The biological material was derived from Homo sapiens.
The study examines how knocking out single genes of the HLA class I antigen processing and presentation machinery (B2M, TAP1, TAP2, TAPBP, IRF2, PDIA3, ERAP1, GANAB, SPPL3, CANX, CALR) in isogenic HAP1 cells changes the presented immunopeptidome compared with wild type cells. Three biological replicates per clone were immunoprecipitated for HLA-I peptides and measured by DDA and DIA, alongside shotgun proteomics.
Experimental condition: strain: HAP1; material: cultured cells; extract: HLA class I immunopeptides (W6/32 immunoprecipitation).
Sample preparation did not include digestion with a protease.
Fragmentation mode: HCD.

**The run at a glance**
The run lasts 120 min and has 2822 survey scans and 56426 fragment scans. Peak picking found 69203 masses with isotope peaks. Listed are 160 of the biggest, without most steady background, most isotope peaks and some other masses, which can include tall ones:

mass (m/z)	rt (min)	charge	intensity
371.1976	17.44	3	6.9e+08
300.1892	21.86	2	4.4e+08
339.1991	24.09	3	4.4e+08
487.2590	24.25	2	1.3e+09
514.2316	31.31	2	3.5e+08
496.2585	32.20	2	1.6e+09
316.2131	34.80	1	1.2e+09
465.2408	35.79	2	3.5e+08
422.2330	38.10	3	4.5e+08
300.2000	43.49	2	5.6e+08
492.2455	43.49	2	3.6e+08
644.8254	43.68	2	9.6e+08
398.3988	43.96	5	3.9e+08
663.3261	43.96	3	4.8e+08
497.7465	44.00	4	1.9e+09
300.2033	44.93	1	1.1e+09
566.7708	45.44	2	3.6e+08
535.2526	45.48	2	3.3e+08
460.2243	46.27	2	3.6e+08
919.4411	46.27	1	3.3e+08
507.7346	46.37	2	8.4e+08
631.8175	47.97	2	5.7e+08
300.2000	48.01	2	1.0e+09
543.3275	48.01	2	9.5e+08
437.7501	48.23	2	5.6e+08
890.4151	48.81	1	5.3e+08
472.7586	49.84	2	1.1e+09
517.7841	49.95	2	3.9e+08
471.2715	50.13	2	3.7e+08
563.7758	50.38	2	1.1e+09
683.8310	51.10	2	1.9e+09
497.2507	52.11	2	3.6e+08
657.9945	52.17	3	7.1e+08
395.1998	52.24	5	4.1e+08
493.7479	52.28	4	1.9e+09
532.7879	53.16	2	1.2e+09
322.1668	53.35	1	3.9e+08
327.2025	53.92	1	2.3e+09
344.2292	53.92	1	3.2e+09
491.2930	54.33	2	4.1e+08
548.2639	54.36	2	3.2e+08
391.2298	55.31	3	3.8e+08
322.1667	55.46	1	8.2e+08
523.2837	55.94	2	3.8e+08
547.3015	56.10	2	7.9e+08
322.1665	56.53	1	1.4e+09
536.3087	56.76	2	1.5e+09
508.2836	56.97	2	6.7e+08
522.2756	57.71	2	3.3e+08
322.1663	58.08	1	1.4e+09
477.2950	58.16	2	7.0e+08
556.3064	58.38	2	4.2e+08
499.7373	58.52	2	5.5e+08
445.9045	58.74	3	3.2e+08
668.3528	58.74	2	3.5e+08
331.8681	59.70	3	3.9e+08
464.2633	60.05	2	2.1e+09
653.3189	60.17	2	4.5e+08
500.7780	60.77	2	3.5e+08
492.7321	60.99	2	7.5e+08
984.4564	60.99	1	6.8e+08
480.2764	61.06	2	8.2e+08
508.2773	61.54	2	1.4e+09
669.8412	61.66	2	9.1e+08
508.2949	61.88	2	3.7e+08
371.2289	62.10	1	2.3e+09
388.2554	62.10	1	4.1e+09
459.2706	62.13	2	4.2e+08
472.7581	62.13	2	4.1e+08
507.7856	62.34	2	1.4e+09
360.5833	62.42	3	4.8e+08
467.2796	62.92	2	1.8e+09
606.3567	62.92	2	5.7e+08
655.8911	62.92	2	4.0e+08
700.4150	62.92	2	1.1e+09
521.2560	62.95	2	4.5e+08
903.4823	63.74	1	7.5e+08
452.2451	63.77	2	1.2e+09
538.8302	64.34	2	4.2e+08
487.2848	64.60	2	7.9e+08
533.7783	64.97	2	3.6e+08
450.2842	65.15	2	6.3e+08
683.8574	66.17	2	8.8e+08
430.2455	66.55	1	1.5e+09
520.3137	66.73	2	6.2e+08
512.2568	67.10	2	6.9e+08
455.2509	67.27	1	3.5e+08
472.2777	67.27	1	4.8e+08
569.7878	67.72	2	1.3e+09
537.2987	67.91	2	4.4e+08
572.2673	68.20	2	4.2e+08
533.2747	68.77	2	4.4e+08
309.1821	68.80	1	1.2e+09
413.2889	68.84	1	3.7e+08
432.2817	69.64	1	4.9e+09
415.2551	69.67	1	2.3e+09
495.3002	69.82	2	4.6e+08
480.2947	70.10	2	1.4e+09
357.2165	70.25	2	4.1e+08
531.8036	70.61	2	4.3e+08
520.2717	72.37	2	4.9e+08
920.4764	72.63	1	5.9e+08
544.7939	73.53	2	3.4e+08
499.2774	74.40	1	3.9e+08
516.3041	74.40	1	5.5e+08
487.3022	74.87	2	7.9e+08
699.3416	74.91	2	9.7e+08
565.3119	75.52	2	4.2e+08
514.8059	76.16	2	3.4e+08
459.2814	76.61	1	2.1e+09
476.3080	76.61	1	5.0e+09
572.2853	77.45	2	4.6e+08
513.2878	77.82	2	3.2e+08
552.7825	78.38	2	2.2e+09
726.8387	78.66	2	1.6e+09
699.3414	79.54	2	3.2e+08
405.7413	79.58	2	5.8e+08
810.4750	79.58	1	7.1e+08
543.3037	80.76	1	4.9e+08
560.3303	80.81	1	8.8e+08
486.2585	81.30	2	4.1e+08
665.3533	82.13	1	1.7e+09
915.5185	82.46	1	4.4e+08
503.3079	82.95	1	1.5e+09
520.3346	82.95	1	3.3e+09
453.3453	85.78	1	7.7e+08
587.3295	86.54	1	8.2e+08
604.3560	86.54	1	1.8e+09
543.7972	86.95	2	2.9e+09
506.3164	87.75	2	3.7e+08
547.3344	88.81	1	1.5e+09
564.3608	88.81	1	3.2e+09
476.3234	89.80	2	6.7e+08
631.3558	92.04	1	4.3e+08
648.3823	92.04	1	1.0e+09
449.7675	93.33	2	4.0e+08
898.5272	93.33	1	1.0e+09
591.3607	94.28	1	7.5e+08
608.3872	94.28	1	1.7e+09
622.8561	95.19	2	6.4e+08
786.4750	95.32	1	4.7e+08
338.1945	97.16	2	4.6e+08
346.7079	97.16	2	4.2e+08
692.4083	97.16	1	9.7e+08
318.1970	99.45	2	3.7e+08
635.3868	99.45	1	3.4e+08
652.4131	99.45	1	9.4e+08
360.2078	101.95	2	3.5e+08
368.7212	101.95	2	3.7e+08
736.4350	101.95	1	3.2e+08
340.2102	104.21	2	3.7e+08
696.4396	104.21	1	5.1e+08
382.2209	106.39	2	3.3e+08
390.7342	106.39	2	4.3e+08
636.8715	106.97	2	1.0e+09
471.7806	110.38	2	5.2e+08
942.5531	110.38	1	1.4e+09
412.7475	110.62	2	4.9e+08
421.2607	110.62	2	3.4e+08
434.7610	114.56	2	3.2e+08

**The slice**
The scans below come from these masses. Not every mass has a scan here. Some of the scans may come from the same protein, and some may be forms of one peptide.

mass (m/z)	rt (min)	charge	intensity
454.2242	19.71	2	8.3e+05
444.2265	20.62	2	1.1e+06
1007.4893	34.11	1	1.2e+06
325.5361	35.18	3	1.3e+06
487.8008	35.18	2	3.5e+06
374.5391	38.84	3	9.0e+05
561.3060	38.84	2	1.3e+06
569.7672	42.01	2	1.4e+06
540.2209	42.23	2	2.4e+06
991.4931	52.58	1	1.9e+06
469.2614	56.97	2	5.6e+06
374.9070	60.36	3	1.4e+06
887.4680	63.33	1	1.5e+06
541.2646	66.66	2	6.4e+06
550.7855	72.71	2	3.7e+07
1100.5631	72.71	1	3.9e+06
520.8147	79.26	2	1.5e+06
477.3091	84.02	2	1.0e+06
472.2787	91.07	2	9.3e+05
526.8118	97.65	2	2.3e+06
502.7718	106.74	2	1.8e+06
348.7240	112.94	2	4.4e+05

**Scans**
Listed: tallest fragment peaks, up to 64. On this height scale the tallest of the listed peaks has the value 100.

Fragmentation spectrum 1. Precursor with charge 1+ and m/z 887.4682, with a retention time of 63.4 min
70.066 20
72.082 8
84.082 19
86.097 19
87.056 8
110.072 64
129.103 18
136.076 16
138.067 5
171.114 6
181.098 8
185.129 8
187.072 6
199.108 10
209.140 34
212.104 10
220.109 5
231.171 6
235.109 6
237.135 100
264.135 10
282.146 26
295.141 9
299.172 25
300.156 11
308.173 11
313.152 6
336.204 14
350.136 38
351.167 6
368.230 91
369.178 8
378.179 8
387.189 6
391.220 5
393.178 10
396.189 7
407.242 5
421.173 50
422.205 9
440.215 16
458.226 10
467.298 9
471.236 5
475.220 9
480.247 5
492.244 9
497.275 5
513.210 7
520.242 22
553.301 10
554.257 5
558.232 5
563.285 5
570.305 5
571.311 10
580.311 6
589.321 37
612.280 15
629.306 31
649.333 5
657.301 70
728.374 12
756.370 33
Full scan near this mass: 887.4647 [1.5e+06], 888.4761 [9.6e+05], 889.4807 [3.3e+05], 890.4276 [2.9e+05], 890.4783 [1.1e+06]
Interpreted peaks:
231.171 → y2
368.230 → y3
467.298 → y4
187.072 → b2
350.136 → b3
421.173 → b4
520.242 → b5
657.301 → b6
756.370 → b7
393.178 → a4
492.244 → a5
629.306 → a6
728.374 → a7
171.114 → AV internal
209.140 → VH-CO internal
235.109 → YA internal
237.135 → VH internal
308.173 → AVH internal
336.204 → VHV internal
407.242 → AVHV internal
471.236 → YAVH internal
72.082 → immonium V
86.097 → immonium L/I
110.072 → immonium H
136.076 → immonium Y
Sequence: GEYAVHVL
Match probability: 60%
Next best: GEYAVHVI 40%

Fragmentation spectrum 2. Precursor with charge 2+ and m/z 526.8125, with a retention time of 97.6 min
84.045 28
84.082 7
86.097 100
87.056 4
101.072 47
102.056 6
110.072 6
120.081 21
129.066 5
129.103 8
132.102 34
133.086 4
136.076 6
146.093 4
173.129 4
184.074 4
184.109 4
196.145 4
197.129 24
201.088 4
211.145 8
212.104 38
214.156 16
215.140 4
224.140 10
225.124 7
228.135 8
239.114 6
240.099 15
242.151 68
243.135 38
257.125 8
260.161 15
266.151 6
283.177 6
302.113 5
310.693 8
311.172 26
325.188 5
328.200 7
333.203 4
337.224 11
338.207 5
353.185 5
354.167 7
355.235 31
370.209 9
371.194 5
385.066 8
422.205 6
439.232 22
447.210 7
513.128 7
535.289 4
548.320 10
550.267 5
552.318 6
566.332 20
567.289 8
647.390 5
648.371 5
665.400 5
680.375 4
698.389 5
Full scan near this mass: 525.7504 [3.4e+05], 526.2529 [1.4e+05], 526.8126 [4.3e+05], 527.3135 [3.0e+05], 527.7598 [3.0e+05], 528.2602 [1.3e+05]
Interpreted peaks:
132.102 → y1
260.161 → y2
698.389 → y6
242.151 → b2
355.235 → b3
566.332 → b5
665.400 → b6
243.135 → y2-NH3
370.209 → y3-H2O
371.194 → y3-NH3
224.140 → b2-H2O
225.124 → b2-NH3
337.224 → b3-H2O
338.207 → b3-NH3
548.320 → b5-H2O
647.390 → b6-H2O
648.371 → b6-NH3
101.072 → a1
214.156 → a2
184.109 → PN-CO internal
211.145 → IP internal
212.104 → PN internal
228.135 → VQ internal
257.125 → QQ internal
311.172 → PNV internal
325.188 → IPN internal
439.232 → PNVQ internal
567.289 → PNVQQ internal
84.045 → immonium Q-NH3
86.097 → immonium L/I
87.056 → immonium N
Sequence: QLIPNVQQL
Match probability: 99%

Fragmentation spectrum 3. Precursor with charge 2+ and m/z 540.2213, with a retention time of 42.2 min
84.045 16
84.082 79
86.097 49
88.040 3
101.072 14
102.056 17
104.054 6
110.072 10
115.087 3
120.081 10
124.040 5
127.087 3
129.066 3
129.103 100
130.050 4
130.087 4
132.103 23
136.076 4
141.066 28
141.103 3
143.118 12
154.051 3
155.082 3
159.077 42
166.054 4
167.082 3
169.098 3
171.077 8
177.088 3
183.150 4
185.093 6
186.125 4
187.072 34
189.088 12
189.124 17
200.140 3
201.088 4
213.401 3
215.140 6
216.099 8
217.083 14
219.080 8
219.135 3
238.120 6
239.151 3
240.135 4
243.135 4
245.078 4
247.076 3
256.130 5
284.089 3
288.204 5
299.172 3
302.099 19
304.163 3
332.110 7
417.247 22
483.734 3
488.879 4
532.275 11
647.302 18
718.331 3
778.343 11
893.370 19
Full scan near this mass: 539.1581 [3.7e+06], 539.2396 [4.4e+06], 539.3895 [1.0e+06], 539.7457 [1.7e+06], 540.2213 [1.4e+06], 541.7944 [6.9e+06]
Interpreted peaks:
132.103 → y1
288.204 → y2
417.247 → y3
532.275 → y4
647.302 → y5
778.343 → y6
893.370 → y7
187.072 → b2
302.099 → b3
284.089 → b3-H2O
159.077 → a2
84.045 → immonium E-H2O
86.097 → immonium L/I
88.040 → immonium D
102.056 → immonium E
104.054 → immonium M
Sequence: GEDMDDERL
Match probability: 99%

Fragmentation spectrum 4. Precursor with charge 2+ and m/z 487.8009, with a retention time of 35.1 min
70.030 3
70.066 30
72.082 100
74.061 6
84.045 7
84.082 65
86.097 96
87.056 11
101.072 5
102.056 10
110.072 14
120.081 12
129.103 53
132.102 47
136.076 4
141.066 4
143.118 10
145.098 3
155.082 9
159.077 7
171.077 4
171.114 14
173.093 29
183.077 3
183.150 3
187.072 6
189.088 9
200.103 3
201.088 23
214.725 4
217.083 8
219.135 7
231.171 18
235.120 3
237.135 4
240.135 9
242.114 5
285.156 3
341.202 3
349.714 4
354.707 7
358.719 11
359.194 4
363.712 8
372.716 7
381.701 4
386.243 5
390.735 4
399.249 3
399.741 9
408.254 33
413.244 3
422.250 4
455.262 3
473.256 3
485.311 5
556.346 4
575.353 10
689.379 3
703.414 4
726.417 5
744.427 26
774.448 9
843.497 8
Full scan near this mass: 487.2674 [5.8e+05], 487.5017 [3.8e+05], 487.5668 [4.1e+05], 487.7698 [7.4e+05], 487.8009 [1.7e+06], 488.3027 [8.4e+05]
Interpreted peaks:
132.102 → y1
231.171 → y2
386.243 → b3
485.311 → b4
744.427 → b7
372.716 → b7 2+
843.497 → b8
422.250 → b8 2+
240.135 → b2-H2O
726.417 → b7-H2O
363.712 → b7-H2O 2+
413.244 → b8-H2O 2+
143.118 → AV-CO internal
145.098 → TA-CO internal
155.082 → TA-H2O internal
171.077 → ST-H2O internal
171.114 → AV internal
173.093 → TA internal
189.088 → ST internal
359.194 → VSTA internal
72.082 → immonium V
74.061 → immonium T
84.045 → immonium E-H2O
84.082 → immonium K-NH3
86.097 → immonium L/I
102.056 → immonium E
Sequence: KEKVSTAVL
Match probability: 98%

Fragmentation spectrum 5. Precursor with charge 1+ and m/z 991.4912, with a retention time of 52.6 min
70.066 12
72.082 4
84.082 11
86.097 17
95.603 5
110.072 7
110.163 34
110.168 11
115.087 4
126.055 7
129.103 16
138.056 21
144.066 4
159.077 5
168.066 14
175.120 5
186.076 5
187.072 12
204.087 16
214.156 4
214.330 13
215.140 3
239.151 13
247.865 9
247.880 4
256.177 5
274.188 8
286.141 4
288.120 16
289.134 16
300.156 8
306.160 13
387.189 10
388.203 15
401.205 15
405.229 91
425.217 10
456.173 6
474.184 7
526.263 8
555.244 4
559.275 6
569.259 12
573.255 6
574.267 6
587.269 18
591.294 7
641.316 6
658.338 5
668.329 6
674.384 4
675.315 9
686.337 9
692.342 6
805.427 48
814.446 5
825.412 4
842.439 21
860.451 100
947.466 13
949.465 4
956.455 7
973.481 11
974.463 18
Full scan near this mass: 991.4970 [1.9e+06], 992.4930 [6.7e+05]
Interpreted peaks:
306.160 → y2
405.229 → y3
591.294 → y5
692.342 → y6
805.427 → y7
187.072 → b2
300.156 → b3
401.205 → b4
587.269 → b6
686.337 → b7
842.439 → b8
574.267 → y5-NH3
675.315 → y6-NH3
569.259 → b6-H2O
668.329 → b7-H2O
825.412 → b8-NH3
159.077 → a2
559.275 → a6
658.338 → a7
814.446 → a8
973.481 → precursor-H2O
974.463 → precursor-NH3
215.140 → IT internal
256.177 → VR internal
286.141 → GEV internal
288.120 → TGE internal
387.189 → TGEV internal
72.082 → immonium V
86.097 → immonium L/I
Sequence: GEITGEVRM
Match probability: 60%
Next best: GELTGEVRM 40%

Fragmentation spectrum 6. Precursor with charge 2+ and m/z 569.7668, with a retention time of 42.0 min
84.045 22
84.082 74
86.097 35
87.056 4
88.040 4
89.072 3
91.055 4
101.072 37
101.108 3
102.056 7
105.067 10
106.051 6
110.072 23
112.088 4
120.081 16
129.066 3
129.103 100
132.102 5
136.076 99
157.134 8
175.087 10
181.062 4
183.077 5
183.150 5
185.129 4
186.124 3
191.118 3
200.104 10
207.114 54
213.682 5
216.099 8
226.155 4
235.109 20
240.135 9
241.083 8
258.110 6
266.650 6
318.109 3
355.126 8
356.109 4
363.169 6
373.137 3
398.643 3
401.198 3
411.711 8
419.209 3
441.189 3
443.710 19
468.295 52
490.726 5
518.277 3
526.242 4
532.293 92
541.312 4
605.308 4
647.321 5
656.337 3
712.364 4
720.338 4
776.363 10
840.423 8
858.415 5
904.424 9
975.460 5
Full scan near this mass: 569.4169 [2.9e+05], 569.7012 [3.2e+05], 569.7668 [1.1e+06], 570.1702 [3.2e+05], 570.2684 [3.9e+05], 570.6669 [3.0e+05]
Interpreted peaks:
132.102 → y1
532.293 → y4
266.650 → y4 2+
647.321 → y5
776.363 → y6
904.424 → y7
975.460 → y8
235.109 → b2
363.169 → b3
468.295 → y4-CH4SO
712.364 → y6-CH4SO
840.423 → y7-CH4SO
443.710 → y7-H2O 2+
207.114 → a2
200.104 → AQ internal
258.110 → QE internal
355.126 → QED-H2O internal
373.137 → QED internal
401.198 → PRM(ox) internal
84.045 → immonium E-H2O
86.097 → immonium L/I
88.040 → immonium D
101.072 → immonium Q
102.056 → immonium E
112.088 → immonium R-NH3
136.076 → immonium Y
Sequence: YAQEDPRM(ox)L
Match probability: 99%

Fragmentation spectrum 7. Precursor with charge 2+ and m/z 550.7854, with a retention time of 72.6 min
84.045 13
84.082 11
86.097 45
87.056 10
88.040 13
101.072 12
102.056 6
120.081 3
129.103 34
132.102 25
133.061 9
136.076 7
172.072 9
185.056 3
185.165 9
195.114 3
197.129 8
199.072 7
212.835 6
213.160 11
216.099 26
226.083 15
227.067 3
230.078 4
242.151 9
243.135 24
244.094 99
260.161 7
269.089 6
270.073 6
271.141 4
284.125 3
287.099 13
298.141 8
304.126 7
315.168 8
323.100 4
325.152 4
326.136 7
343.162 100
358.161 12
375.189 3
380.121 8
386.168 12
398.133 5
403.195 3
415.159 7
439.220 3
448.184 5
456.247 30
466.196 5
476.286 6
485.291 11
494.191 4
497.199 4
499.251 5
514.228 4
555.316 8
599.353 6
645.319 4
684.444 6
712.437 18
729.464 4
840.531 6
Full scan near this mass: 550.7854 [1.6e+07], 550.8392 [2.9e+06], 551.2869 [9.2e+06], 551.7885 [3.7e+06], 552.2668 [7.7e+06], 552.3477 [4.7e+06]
Interpreted peaks:
132.102 → y1
260.161 → y2
375.189 → y3
645.319 → y6
244.094 → b2
343.162 → b3
456.247 → b4
555.316 → b5
242.151 → y2-H2O
243.135 → y2-NH3
358.161 → y3-NH3
226.083 → b2-H2O
227.067 → b2-NH3
325.152 → b3-H2O
326.136 → b3-NH3
439.220 → b4-NH3
87.056 → a1
216.099 → a2
315.168 → a3
172.072 → GN internal
185.165 → VI-CO internal
213.160 → VI internal
230.078 → ND internal
271.141 → VGN internal
287.099 → GND internal
386.168 → VGND internal
415.159 → GNDQ internal
84.045 → immonium E-H2O
86.097 → immonium L/I
88.040 → immonium D
101.072 → immonium Q
102.056 → immonium E
Sequence: NEVIVGNDQL
Match probability: 99%

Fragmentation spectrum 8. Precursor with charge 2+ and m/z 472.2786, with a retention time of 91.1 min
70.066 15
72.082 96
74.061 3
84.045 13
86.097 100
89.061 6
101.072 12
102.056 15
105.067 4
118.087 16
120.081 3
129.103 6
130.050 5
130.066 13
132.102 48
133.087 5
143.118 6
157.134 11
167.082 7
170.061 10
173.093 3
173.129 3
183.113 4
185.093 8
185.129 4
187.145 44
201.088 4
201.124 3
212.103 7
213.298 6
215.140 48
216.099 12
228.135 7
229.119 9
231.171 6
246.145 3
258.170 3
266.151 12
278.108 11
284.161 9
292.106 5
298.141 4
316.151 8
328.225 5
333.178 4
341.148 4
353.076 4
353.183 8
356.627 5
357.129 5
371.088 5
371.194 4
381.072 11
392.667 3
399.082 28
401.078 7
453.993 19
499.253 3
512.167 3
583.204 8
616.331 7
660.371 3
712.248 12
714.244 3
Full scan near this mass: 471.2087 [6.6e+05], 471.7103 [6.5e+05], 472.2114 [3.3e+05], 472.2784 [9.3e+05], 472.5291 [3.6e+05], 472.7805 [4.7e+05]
Interpreted peaks:
118.087 → y1
246.145 → y2
333.178 → y3
616.331 → y6
215.140 → b2
328.225 → b3
228.135 → y2-H2O
229.119 → y2-NH3
316.151 → y3-NH3
74.061 → a1
187.145 → a2
167.082 → PS-H2O internal
185.093 → PS internal
216.099 → SQ internal
266.151 → PSV-H2O internal
284.161 → PSV internal
371.194 → PSVS internal
499.253 → PSVSQ internal
70.066 → immonium P
72.082 → immonium V
84.045 → immonium Q-NH3
86.097 → immonium L/I
101.072 → immonium Q
Sequence: TLIPSVSQV
Match probability: 98%

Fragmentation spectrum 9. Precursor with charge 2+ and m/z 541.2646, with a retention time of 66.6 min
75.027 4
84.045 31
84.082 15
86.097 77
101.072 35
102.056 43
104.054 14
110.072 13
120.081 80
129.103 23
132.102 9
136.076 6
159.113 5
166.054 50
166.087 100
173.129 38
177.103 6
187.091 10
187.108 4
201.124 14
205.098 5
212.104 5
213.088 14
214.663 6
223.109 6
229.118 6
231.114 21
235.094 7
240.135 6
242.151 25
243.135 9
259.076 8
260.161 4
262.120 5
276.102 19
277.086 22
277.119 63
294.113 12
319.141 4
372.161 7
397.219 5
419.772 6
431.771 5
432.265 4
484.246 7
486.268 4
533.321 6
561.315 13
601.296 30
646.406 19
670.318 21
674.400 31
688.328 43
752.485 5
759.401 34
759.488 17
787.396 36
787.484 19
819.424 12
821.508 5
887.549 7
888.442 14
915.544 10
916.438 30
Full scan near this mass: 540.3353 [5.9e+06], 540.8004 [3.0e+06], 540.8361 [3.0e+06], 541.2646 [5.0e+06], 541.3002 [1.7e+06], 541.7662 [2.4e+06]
Interpreted peaks:
166.087 → y1
486.268 → b4
601.296 → b5
688.328 → b6
787.396 → b7
916.438 → b8
277.119 → y2-H2O
670.318 → b6-H2O
759.401 → a7
888.442 → a8
84.045 → immonium E-H2O
86.097 → immonium L/I
102.056 → immonium E
120.081 → immonium F
Sequence: RESLDSVEF
Match probability: 99%

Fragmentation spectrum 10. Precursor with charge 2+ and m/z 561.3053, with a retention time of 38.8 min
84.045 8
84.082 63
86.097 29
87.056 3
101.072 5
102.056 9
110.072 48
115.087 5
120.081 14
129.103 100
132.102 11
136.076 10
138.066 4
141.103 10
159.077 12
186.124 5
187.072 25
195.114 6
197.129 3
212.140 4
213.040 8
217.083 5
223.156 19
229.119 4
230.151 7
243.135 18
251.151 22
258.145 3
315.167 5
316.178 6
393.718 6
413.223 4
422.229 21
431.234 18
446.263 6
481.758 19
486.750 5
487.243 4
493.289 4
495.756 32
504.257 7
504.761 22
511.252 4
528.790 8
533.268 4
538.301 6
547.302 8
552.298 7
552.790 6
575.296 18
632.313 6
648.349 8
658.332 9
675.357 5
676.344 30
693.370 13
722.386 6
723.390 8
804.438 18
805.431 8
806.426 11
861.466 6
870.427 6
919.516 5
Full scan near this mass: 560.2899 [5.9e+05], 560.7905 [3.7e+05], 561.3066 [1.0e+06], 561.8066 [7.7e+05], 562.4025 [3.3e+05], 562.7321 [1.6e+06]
Interpreted peaks:
132.102 → y1
446.263 → y4
504.257 → b4
575.296 → b5
676.344 → b6
804.438 → b7
861.466 → b8
431.234 → b8 2+
495.756 → b9 2+
243.135 → y2-H2O
658.332 → b6-H2O
393.718 → b7-H2O 2+
422.229 → b8-H2O 2+
486.750 → b9-H2O 2+
487.243 → b9-NH3 2+
547.302 → a5
648.349 → a6
552.298 → precursor-H2O 2+
552.790 → precursor-NH3 2+
315.167 → KGE internal
84.045 → immonium E-H2O
84.082 → immonium K-NH3
86.097 → immonium L/I
102.056 → immonium E
120.081 → immonium F
Sequence: REAFATKGEL
Match probability: 99%

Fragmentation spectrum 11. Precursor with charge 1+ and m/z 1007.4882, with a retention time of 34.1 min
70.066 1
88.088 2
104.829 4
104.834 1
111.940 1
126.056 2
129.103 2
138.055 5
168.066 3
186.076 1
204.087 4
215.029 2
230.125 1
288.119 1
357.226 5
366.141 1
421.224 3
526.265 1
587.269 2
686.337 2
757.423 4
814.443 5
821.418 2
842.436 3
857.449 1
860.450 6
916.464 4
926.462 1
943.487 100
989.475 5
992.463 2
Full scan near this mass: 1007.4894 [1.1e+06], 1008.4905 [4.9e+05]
Interpreted peaks:
421.224 → y3
821.418 → y7
587.269 → b6
686.337 → b7
842.436 → b8
357.226 → y3-CH4SO
757.423 → y7-CH4SO
814.443 → a8
943.487 → precursor-CH4SO
989.475 → precursor-H2O
Sequence: GEITGEVRM(ox)
Match probability: 55%
Next best: GELTGEVRM(ox) 35%

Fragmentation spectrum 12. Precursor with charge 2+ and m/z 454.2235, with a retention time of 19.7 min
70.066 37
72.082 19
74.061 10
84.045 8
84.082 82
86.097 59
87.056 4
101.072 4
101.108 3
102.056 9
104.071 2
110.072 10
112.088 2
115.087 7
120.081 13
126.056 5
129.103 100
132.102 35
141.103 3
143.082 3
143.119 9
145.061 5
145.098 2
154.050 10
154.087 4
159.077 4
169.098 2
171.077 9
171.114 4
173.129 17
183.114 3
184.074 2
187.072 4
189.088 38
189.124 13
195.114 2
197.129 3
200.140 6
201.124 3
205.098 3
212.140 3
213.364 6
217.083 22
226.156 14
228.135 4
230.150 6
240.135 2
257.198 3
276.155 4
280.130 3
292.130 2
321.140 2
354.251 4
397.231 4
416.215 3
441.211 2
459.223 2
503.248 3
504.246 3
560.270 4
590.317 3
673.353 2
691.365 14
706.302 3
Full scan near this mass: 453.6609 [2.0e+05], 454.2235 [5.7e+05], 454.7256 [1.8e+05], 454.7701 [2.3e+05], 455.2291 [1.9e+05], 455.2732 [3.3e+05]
Interpreted peaks:
132.102 → y1
189.124 → y2
276.155 → y3
590.317 → y6
691.365 → y7
217.083 → b2
503.248 → b5
171.114 → y2-H2O
673.353 → y7-H2O
189.088 → a2
416.215 → ETKG internal
74.061 → immonium T
84.045 → immonium E-H2O
84.082 → immonium K-NH3
86.097 → immonium L/I
101.108 → immonium K
102.056 → immonium E
Sequence: SETKGESGL
Match probability: 99%

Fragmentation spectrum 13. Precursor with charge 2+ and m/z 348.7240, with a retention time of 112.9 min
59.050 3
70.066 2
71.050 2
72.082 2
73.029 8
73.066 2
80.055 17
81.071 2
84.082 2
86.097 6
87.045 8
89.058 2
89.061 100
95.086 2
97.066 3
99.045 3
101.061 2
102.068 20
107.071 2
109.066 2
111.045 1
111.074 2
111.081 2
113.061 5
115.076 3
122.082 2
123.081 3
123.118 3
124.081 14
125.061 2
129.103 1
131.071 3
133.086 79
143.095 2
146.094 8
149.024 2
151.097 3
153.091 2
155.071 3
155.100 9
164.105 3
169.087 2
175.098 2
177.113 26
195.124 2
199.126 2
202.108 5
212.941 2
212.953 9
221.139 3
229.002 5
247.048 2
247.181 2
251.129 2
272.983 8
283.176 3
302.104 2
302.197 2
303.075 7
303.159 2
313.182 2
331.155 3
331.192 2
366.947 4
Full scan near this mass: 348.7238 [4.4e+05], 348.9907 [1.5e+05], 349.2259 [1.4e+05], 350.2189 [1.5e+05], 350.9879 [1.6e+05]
Interpreted peaks: nothing assigned
Sequence: not identified

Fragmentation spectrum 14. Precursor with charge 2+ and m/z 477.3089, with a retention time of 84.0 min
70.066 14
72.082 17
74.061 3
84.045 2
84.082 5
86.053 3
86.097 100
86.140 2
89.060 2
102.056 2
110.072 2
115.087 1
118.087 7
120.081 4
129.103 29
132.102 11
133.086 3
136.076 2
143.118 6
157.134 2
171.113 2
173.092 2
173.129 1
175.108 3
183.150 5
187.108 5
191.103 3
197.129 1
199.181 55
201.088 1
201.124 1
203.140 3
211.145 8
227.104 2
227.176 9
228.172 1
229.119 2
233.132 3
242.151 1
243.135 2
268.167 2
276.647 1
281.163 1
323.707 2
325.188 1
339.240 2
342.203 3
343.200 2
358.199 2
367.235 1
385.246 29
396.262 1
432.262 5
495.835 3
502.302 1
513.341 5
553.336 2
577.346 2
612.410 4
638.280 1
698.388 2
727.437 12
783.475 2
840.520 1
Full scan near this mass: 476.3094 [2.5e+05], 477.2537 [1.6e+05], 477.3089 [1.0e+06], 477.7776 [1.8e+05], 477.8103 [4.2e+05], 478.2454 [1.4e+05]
Interpreted peaks:
118.087 → y1
175.108 → y2
385.246 → y4
513.341 → y5
612.410 → y6
727.437 → y7
840.520 → y8
227.176 → b2
342.203 → b3
367.235 → y4-H2O
199.181 → a2
143.118 → LG-CO internal
171.113 → LG internal
183.150 → PL-CO internal
201.124 → ID-CO internal
211.145 → PL internal
228.172 → VK internal
229.119 → ID internal
268.167 → PLG internal
339.240 → KPL internal
343.200 → DVK internal
396.262 → KPLG internal
70.066 → immonium P
72.082 → immonium V
84.082 → immonium K-NH3
86.097 → immonium L/I
Sequence: LIDVKPLGV
Match probability: 99%

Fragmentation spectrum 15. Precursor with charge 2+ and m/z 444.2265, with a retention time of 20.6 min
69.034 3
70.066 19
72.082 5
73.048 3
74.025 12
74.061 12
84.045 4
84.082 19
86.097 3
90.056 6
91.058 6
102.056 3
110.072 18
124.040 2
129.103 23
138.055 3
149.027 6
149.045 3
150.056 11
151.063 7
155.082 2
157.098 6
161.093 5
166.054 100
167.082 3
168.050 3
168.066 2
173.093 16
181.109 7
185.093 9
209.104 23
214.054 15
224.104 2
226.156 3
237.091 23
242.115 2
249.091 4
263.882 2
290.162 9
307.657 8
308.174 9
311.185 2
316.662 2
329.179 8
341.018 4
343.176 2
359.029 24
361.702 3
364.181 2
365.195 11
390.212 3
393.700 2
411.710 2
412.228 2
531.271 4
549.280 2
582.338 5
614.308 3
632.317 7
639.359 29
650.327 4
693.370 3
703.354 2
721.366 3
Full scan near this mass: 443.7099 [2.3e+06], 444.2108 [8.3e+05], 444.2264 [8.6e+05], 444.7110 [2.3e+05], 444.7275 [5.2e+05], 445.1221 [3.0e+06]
Interpreted peaks:
90.056 → y1
161.093 → y2
329.179 → y4
582.338 → y6
639.359 → y7
393.700 → y8 2+
249.091 → b2
364.181 → b7 2+
361.702 → y8-CH4SO 2+
185.093 → b2-CH4SO
242.115 → b3-CH4SO
74.061 → a1
412.228 → precursor-CH4SO 2+
70.066 → immonium P
Sequence: TM(ox)GPRPAAA
Match probability: 99%

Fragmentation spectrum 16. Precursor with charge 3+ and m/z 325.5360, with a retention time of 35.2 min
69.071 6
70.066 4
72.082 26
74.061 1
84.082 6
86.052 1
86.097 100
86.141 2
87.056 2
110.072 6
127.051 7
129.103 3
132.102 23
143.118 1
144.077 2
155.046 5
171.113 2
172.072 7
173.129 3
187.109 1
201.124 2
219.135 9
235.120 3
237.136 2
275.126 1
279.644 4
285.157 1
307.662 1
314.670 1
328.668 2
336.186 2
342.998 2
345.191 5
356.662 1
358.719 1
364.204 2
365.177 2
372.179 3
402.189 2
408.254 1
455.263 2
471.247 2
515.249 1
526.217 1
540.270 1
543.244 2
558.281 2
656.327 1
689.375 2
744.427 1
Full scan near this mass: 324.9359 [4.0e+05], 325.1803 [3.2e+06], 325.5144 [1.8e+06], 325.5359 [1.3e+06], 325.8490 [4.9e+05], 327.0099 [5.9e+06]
Interpreted peaks:
132.102 → y1
744.427 → b7
364.204 → b7-NH3 2+
143.118 → AV-CO internal
171.113 → AV internal
187.109 → VS internal
72.082 → immonium V
74.061 → immonium T
84.082 → immonium K-NH3
86.097 → immonium L/I
Sequence: KEKVSTAVL
Match probability: 70%
Next best: something unlisted 30%

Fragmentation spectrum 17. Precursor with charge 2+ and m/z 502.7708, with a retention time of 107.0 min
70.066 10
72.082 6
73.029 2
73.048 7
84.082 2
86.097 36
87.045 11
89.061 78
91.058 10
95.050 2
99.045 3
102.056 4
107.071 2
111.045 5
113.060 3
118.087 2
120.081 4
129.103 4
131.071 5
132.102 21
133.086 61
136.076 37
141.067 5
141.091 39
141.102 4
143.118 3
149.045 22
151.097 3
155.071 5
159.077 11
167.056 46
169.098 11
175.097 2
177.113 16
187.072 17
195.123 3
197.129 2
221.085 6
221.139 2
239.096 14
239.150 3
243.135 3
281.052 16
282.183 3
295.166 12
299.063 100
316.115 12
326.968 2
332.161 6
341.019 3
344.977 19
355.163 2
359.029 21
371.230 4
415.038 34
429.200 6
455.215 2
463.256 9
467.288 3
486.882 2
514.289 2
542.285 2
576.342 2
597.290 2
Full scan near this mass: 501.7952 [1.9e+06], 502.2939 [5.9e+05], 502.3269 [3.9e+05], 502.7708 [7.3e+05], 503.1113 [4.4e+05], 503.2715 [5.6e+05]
Interpreted peaks:
132.102 → y1
295.166 → y2
463.256 → y4
576.342 → y5
187.072 → b2
316.115 → b3
429.200 → b4
542.285 → b5
159.077 → a2
514.289 → a5
282.183 → LPA internal
332.161 → PAY internal
70.066 → immonium P
86.097 → immonium L/I
102.056 → immonium E
136.076 → immonium Y
Sequence: GEEILPAYL
Match probability: 99%

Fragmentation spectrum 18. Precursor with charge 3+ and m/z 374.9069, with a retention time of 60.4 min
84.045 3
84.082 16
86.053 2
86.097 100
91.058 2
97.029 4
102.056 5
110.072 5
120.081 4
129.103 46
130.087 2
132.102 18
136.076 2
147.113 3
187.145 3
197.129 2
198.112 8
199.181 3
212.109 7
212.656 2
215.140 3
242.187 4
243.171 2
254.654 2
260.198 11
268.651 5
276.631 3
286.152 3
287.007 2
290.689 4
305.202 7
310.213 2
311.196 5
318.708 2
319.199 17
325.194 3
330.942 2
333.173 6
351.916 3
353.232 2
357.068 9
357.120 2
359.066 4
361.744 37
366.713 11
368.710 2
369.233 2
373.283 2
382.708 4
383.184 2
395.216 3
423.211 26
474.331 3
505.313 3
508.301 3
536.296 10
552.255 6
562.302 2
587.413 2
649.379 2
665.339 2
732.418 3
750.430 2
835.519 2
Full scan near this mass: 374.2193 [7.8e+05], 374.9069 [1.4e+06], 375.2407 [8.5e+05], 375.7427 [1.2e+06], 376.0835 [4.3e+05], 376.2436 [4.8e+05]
Interpreted peaks:
132.102 → y1
260.198 → y2
373.283 → y3
187.145 → y3 2+
474.331 → y4
587.413 → y5
286.152 → b2
423.211 → b3
212.109 → b3 2+
536.296 → b4
268.651 → b4 2+
649.379 → b5
325.194 → b5 2+
750.430 → b6
242.187 → y2-H2O
243.171 → y2-NH3
732.418 → b6-H2O
366.713 → b6-H2O 2+
395.216 → a3
508.301 → a4
369.233 → precursor-NH3 3+
197.129 → IT-H2O internal
215.140 → IT internal
84.045 → immonium E-H2O
84.082 → immonium K-NH3
86.097 → immonium L/I
102.056 → immonium E
110.072 → immonium H
Sequence: REHLITLKL
Match probability: 99%

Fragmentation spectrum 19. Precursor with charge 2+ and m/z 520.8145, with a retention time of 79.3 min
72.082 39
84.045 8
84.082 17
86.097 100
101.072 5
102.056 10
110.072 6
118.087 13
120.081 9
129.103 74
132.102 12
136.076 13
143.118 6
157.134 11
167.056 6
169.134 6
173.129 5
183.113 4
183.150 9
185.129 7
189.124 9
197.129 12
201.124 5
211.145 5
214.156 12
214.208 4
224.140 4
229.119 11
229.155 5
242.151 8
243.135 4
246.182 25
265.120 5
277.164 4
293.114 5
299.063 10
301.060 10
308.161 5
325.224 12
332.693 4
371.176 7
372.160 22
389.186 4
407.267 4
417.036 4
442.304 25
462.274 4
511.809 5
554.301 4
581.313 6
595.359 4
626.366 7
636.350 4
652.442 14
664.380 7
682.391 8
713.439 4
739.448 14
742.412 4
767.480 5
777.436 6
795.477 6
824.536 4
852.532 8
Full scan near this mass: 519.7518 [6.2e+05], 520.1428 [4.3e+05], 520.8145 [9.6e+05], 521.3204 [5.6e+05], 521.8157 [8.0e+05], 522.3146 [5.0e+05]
Interpreted peaks:
118.087 → y1
246.182 → y2
442.304 → y4
652.442 → y6
242.151 → b2
389.186 → b3
462.274 → b8 2+
229.155 → y2-NH3
224.140 → b2-H2O
371.176 → b3-H2O
372.160 → b3-NH3
581.313 → b5-H2O
777.436 → b7-H2O
101.072 → a1
214.156 → a2
511.809 → precursor-H2O 2+
169.134 → PV-CO internal
183.150 → PL-CO internal
197.129 → PV internal
211.145 → PL internal
325.224 → PVK internal
407.267 → PLPV internal
72.082 → immonium V
84.045 → immonium Q-NH3
84.082 → immonium K-NH3
86.097 → immonium L/I
Sequence: QLM(ox)PLPVKV
Match probability: 99%

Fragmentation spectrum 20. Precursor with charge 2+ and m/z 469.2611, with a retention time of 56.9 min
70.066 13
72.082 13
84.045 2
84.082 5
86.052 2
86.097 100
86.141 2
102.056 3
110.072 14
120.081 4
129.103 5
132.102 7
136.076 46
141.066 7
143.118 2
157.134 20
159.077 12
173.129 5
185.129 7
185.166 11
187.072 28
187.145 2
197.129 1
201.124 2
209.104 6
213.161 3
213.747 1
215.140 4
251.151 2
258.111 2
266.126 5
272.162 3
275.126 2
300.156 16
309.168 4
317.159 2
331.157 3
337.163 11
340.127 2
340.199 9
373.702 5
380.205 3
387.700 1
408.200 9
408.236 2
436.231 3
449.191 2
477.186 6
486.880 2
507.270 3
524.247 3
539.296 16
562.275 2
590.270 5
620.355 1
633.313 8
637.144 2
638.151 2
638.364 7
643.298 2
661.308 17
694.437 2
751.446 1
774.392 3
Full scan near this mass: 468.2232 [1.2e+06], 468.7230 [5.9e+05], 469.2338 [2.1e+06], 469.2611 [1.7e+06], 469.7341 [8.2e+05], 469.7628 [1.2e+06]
Interpreted peaks:
132.102 → y1
340.199 → y3
539.296 → y6
638.364 → y7
751.446 → y8
187.072 → b2
300.156 → b3
185.129 → y2-H2O
159.077 → a2
272.162 → a3
185.166 → LV-CO internal
209.104 → AH internal
213.161 → LV internal
266.126 → GAH internal
337.163 → AGAH internal
72.082 → immonium V
84.045 → immonium E-H2O
86.097 → immonium L/I
102.056 → immonium E
110.072 → immonium H
Sequence: GELVAGAHAL
Match probability: 99%

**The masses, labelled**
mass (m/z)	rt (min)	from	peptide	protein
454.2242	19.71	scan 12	SETKGESGL	RPS6KC1
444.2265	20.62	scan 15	TM(ox)GPRPAAA	PABPC1
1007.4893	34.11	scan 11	GEITGEVRM(ox) (I or L uncertain)	FLNA (or a close relative)
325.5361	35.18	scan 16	KEKVSTAVL (uncertain)	PSMD1, if the peptide is right
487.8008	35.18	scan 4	KEKVSTAVL	PSMD1
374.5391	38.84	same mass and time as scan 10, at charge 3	REAFATKGEL	ZNF579
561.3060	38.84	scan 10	REAFATKGEL	ZNF579
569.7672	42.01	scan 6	YAQEDPRM(ox)L	RPS6KC1
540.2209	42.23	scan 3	GEDMDDERL	PABPC1 (or a close relative)
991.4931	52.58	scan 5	GEITGEVRM (I or L uncertain)	FLNA (or a close relative)
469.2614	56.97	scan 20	GELVAGAHAL	MTSS2
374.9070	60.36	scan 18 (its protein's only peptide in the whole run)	REHLITLKL	FANCL (rests on one peptide)
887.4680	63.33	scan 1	GEYAVHVL (I or L uncertain)	FLNA (or a close relative)
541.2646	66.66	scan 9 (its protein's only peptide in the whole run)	RESLDSVEF	STIL (rests on one peptide)
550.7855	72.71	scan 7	NEVIVGNDQL	EIF2B3
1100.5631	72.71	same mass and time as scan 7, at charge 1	NEVIVGNDQL	EIF2B3
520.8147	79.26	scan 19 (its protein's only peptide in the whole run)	QLM(ox)PLPVKV	HERC5 (rests on one peptide)
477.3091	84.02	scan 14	LIDVKPLGV	UBLCP1
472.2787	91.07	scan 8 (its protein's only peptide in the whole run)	TLIPSVSQV	HIVEP1 (rests on one peptide)
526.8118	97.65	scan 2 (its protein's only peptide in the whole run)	QLIPNVQQL	RRAGA (or a close relative) (rests on one peptide)
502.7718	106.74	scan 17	GEEILPAYL	RALGAPB
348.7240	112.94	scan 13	unlabelled	-

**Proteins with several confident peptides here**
- Scans 1, 5 and 11: 2 peptides of Filamin-A (FLNA, P21333). These scans cover residues 641-648 and 1802-1810 of its 2647 residues. Each could also come from a close relative.
- Scans 3 and 15: 2 peptides of Polyadenylate-binding protein 1 (PABPC1, P11940). These scans cover residues 199-207 and 489-497 of its 636 residues. 1 of the peptides could also come from a close relative.
- Scans 6 and 12: 2 peptides of Ribosomal protein S6 kinase delta-1 (RPS6KC1, Q96S38). These scans cover residues 768-776 and 866-874 of its 1066 residues.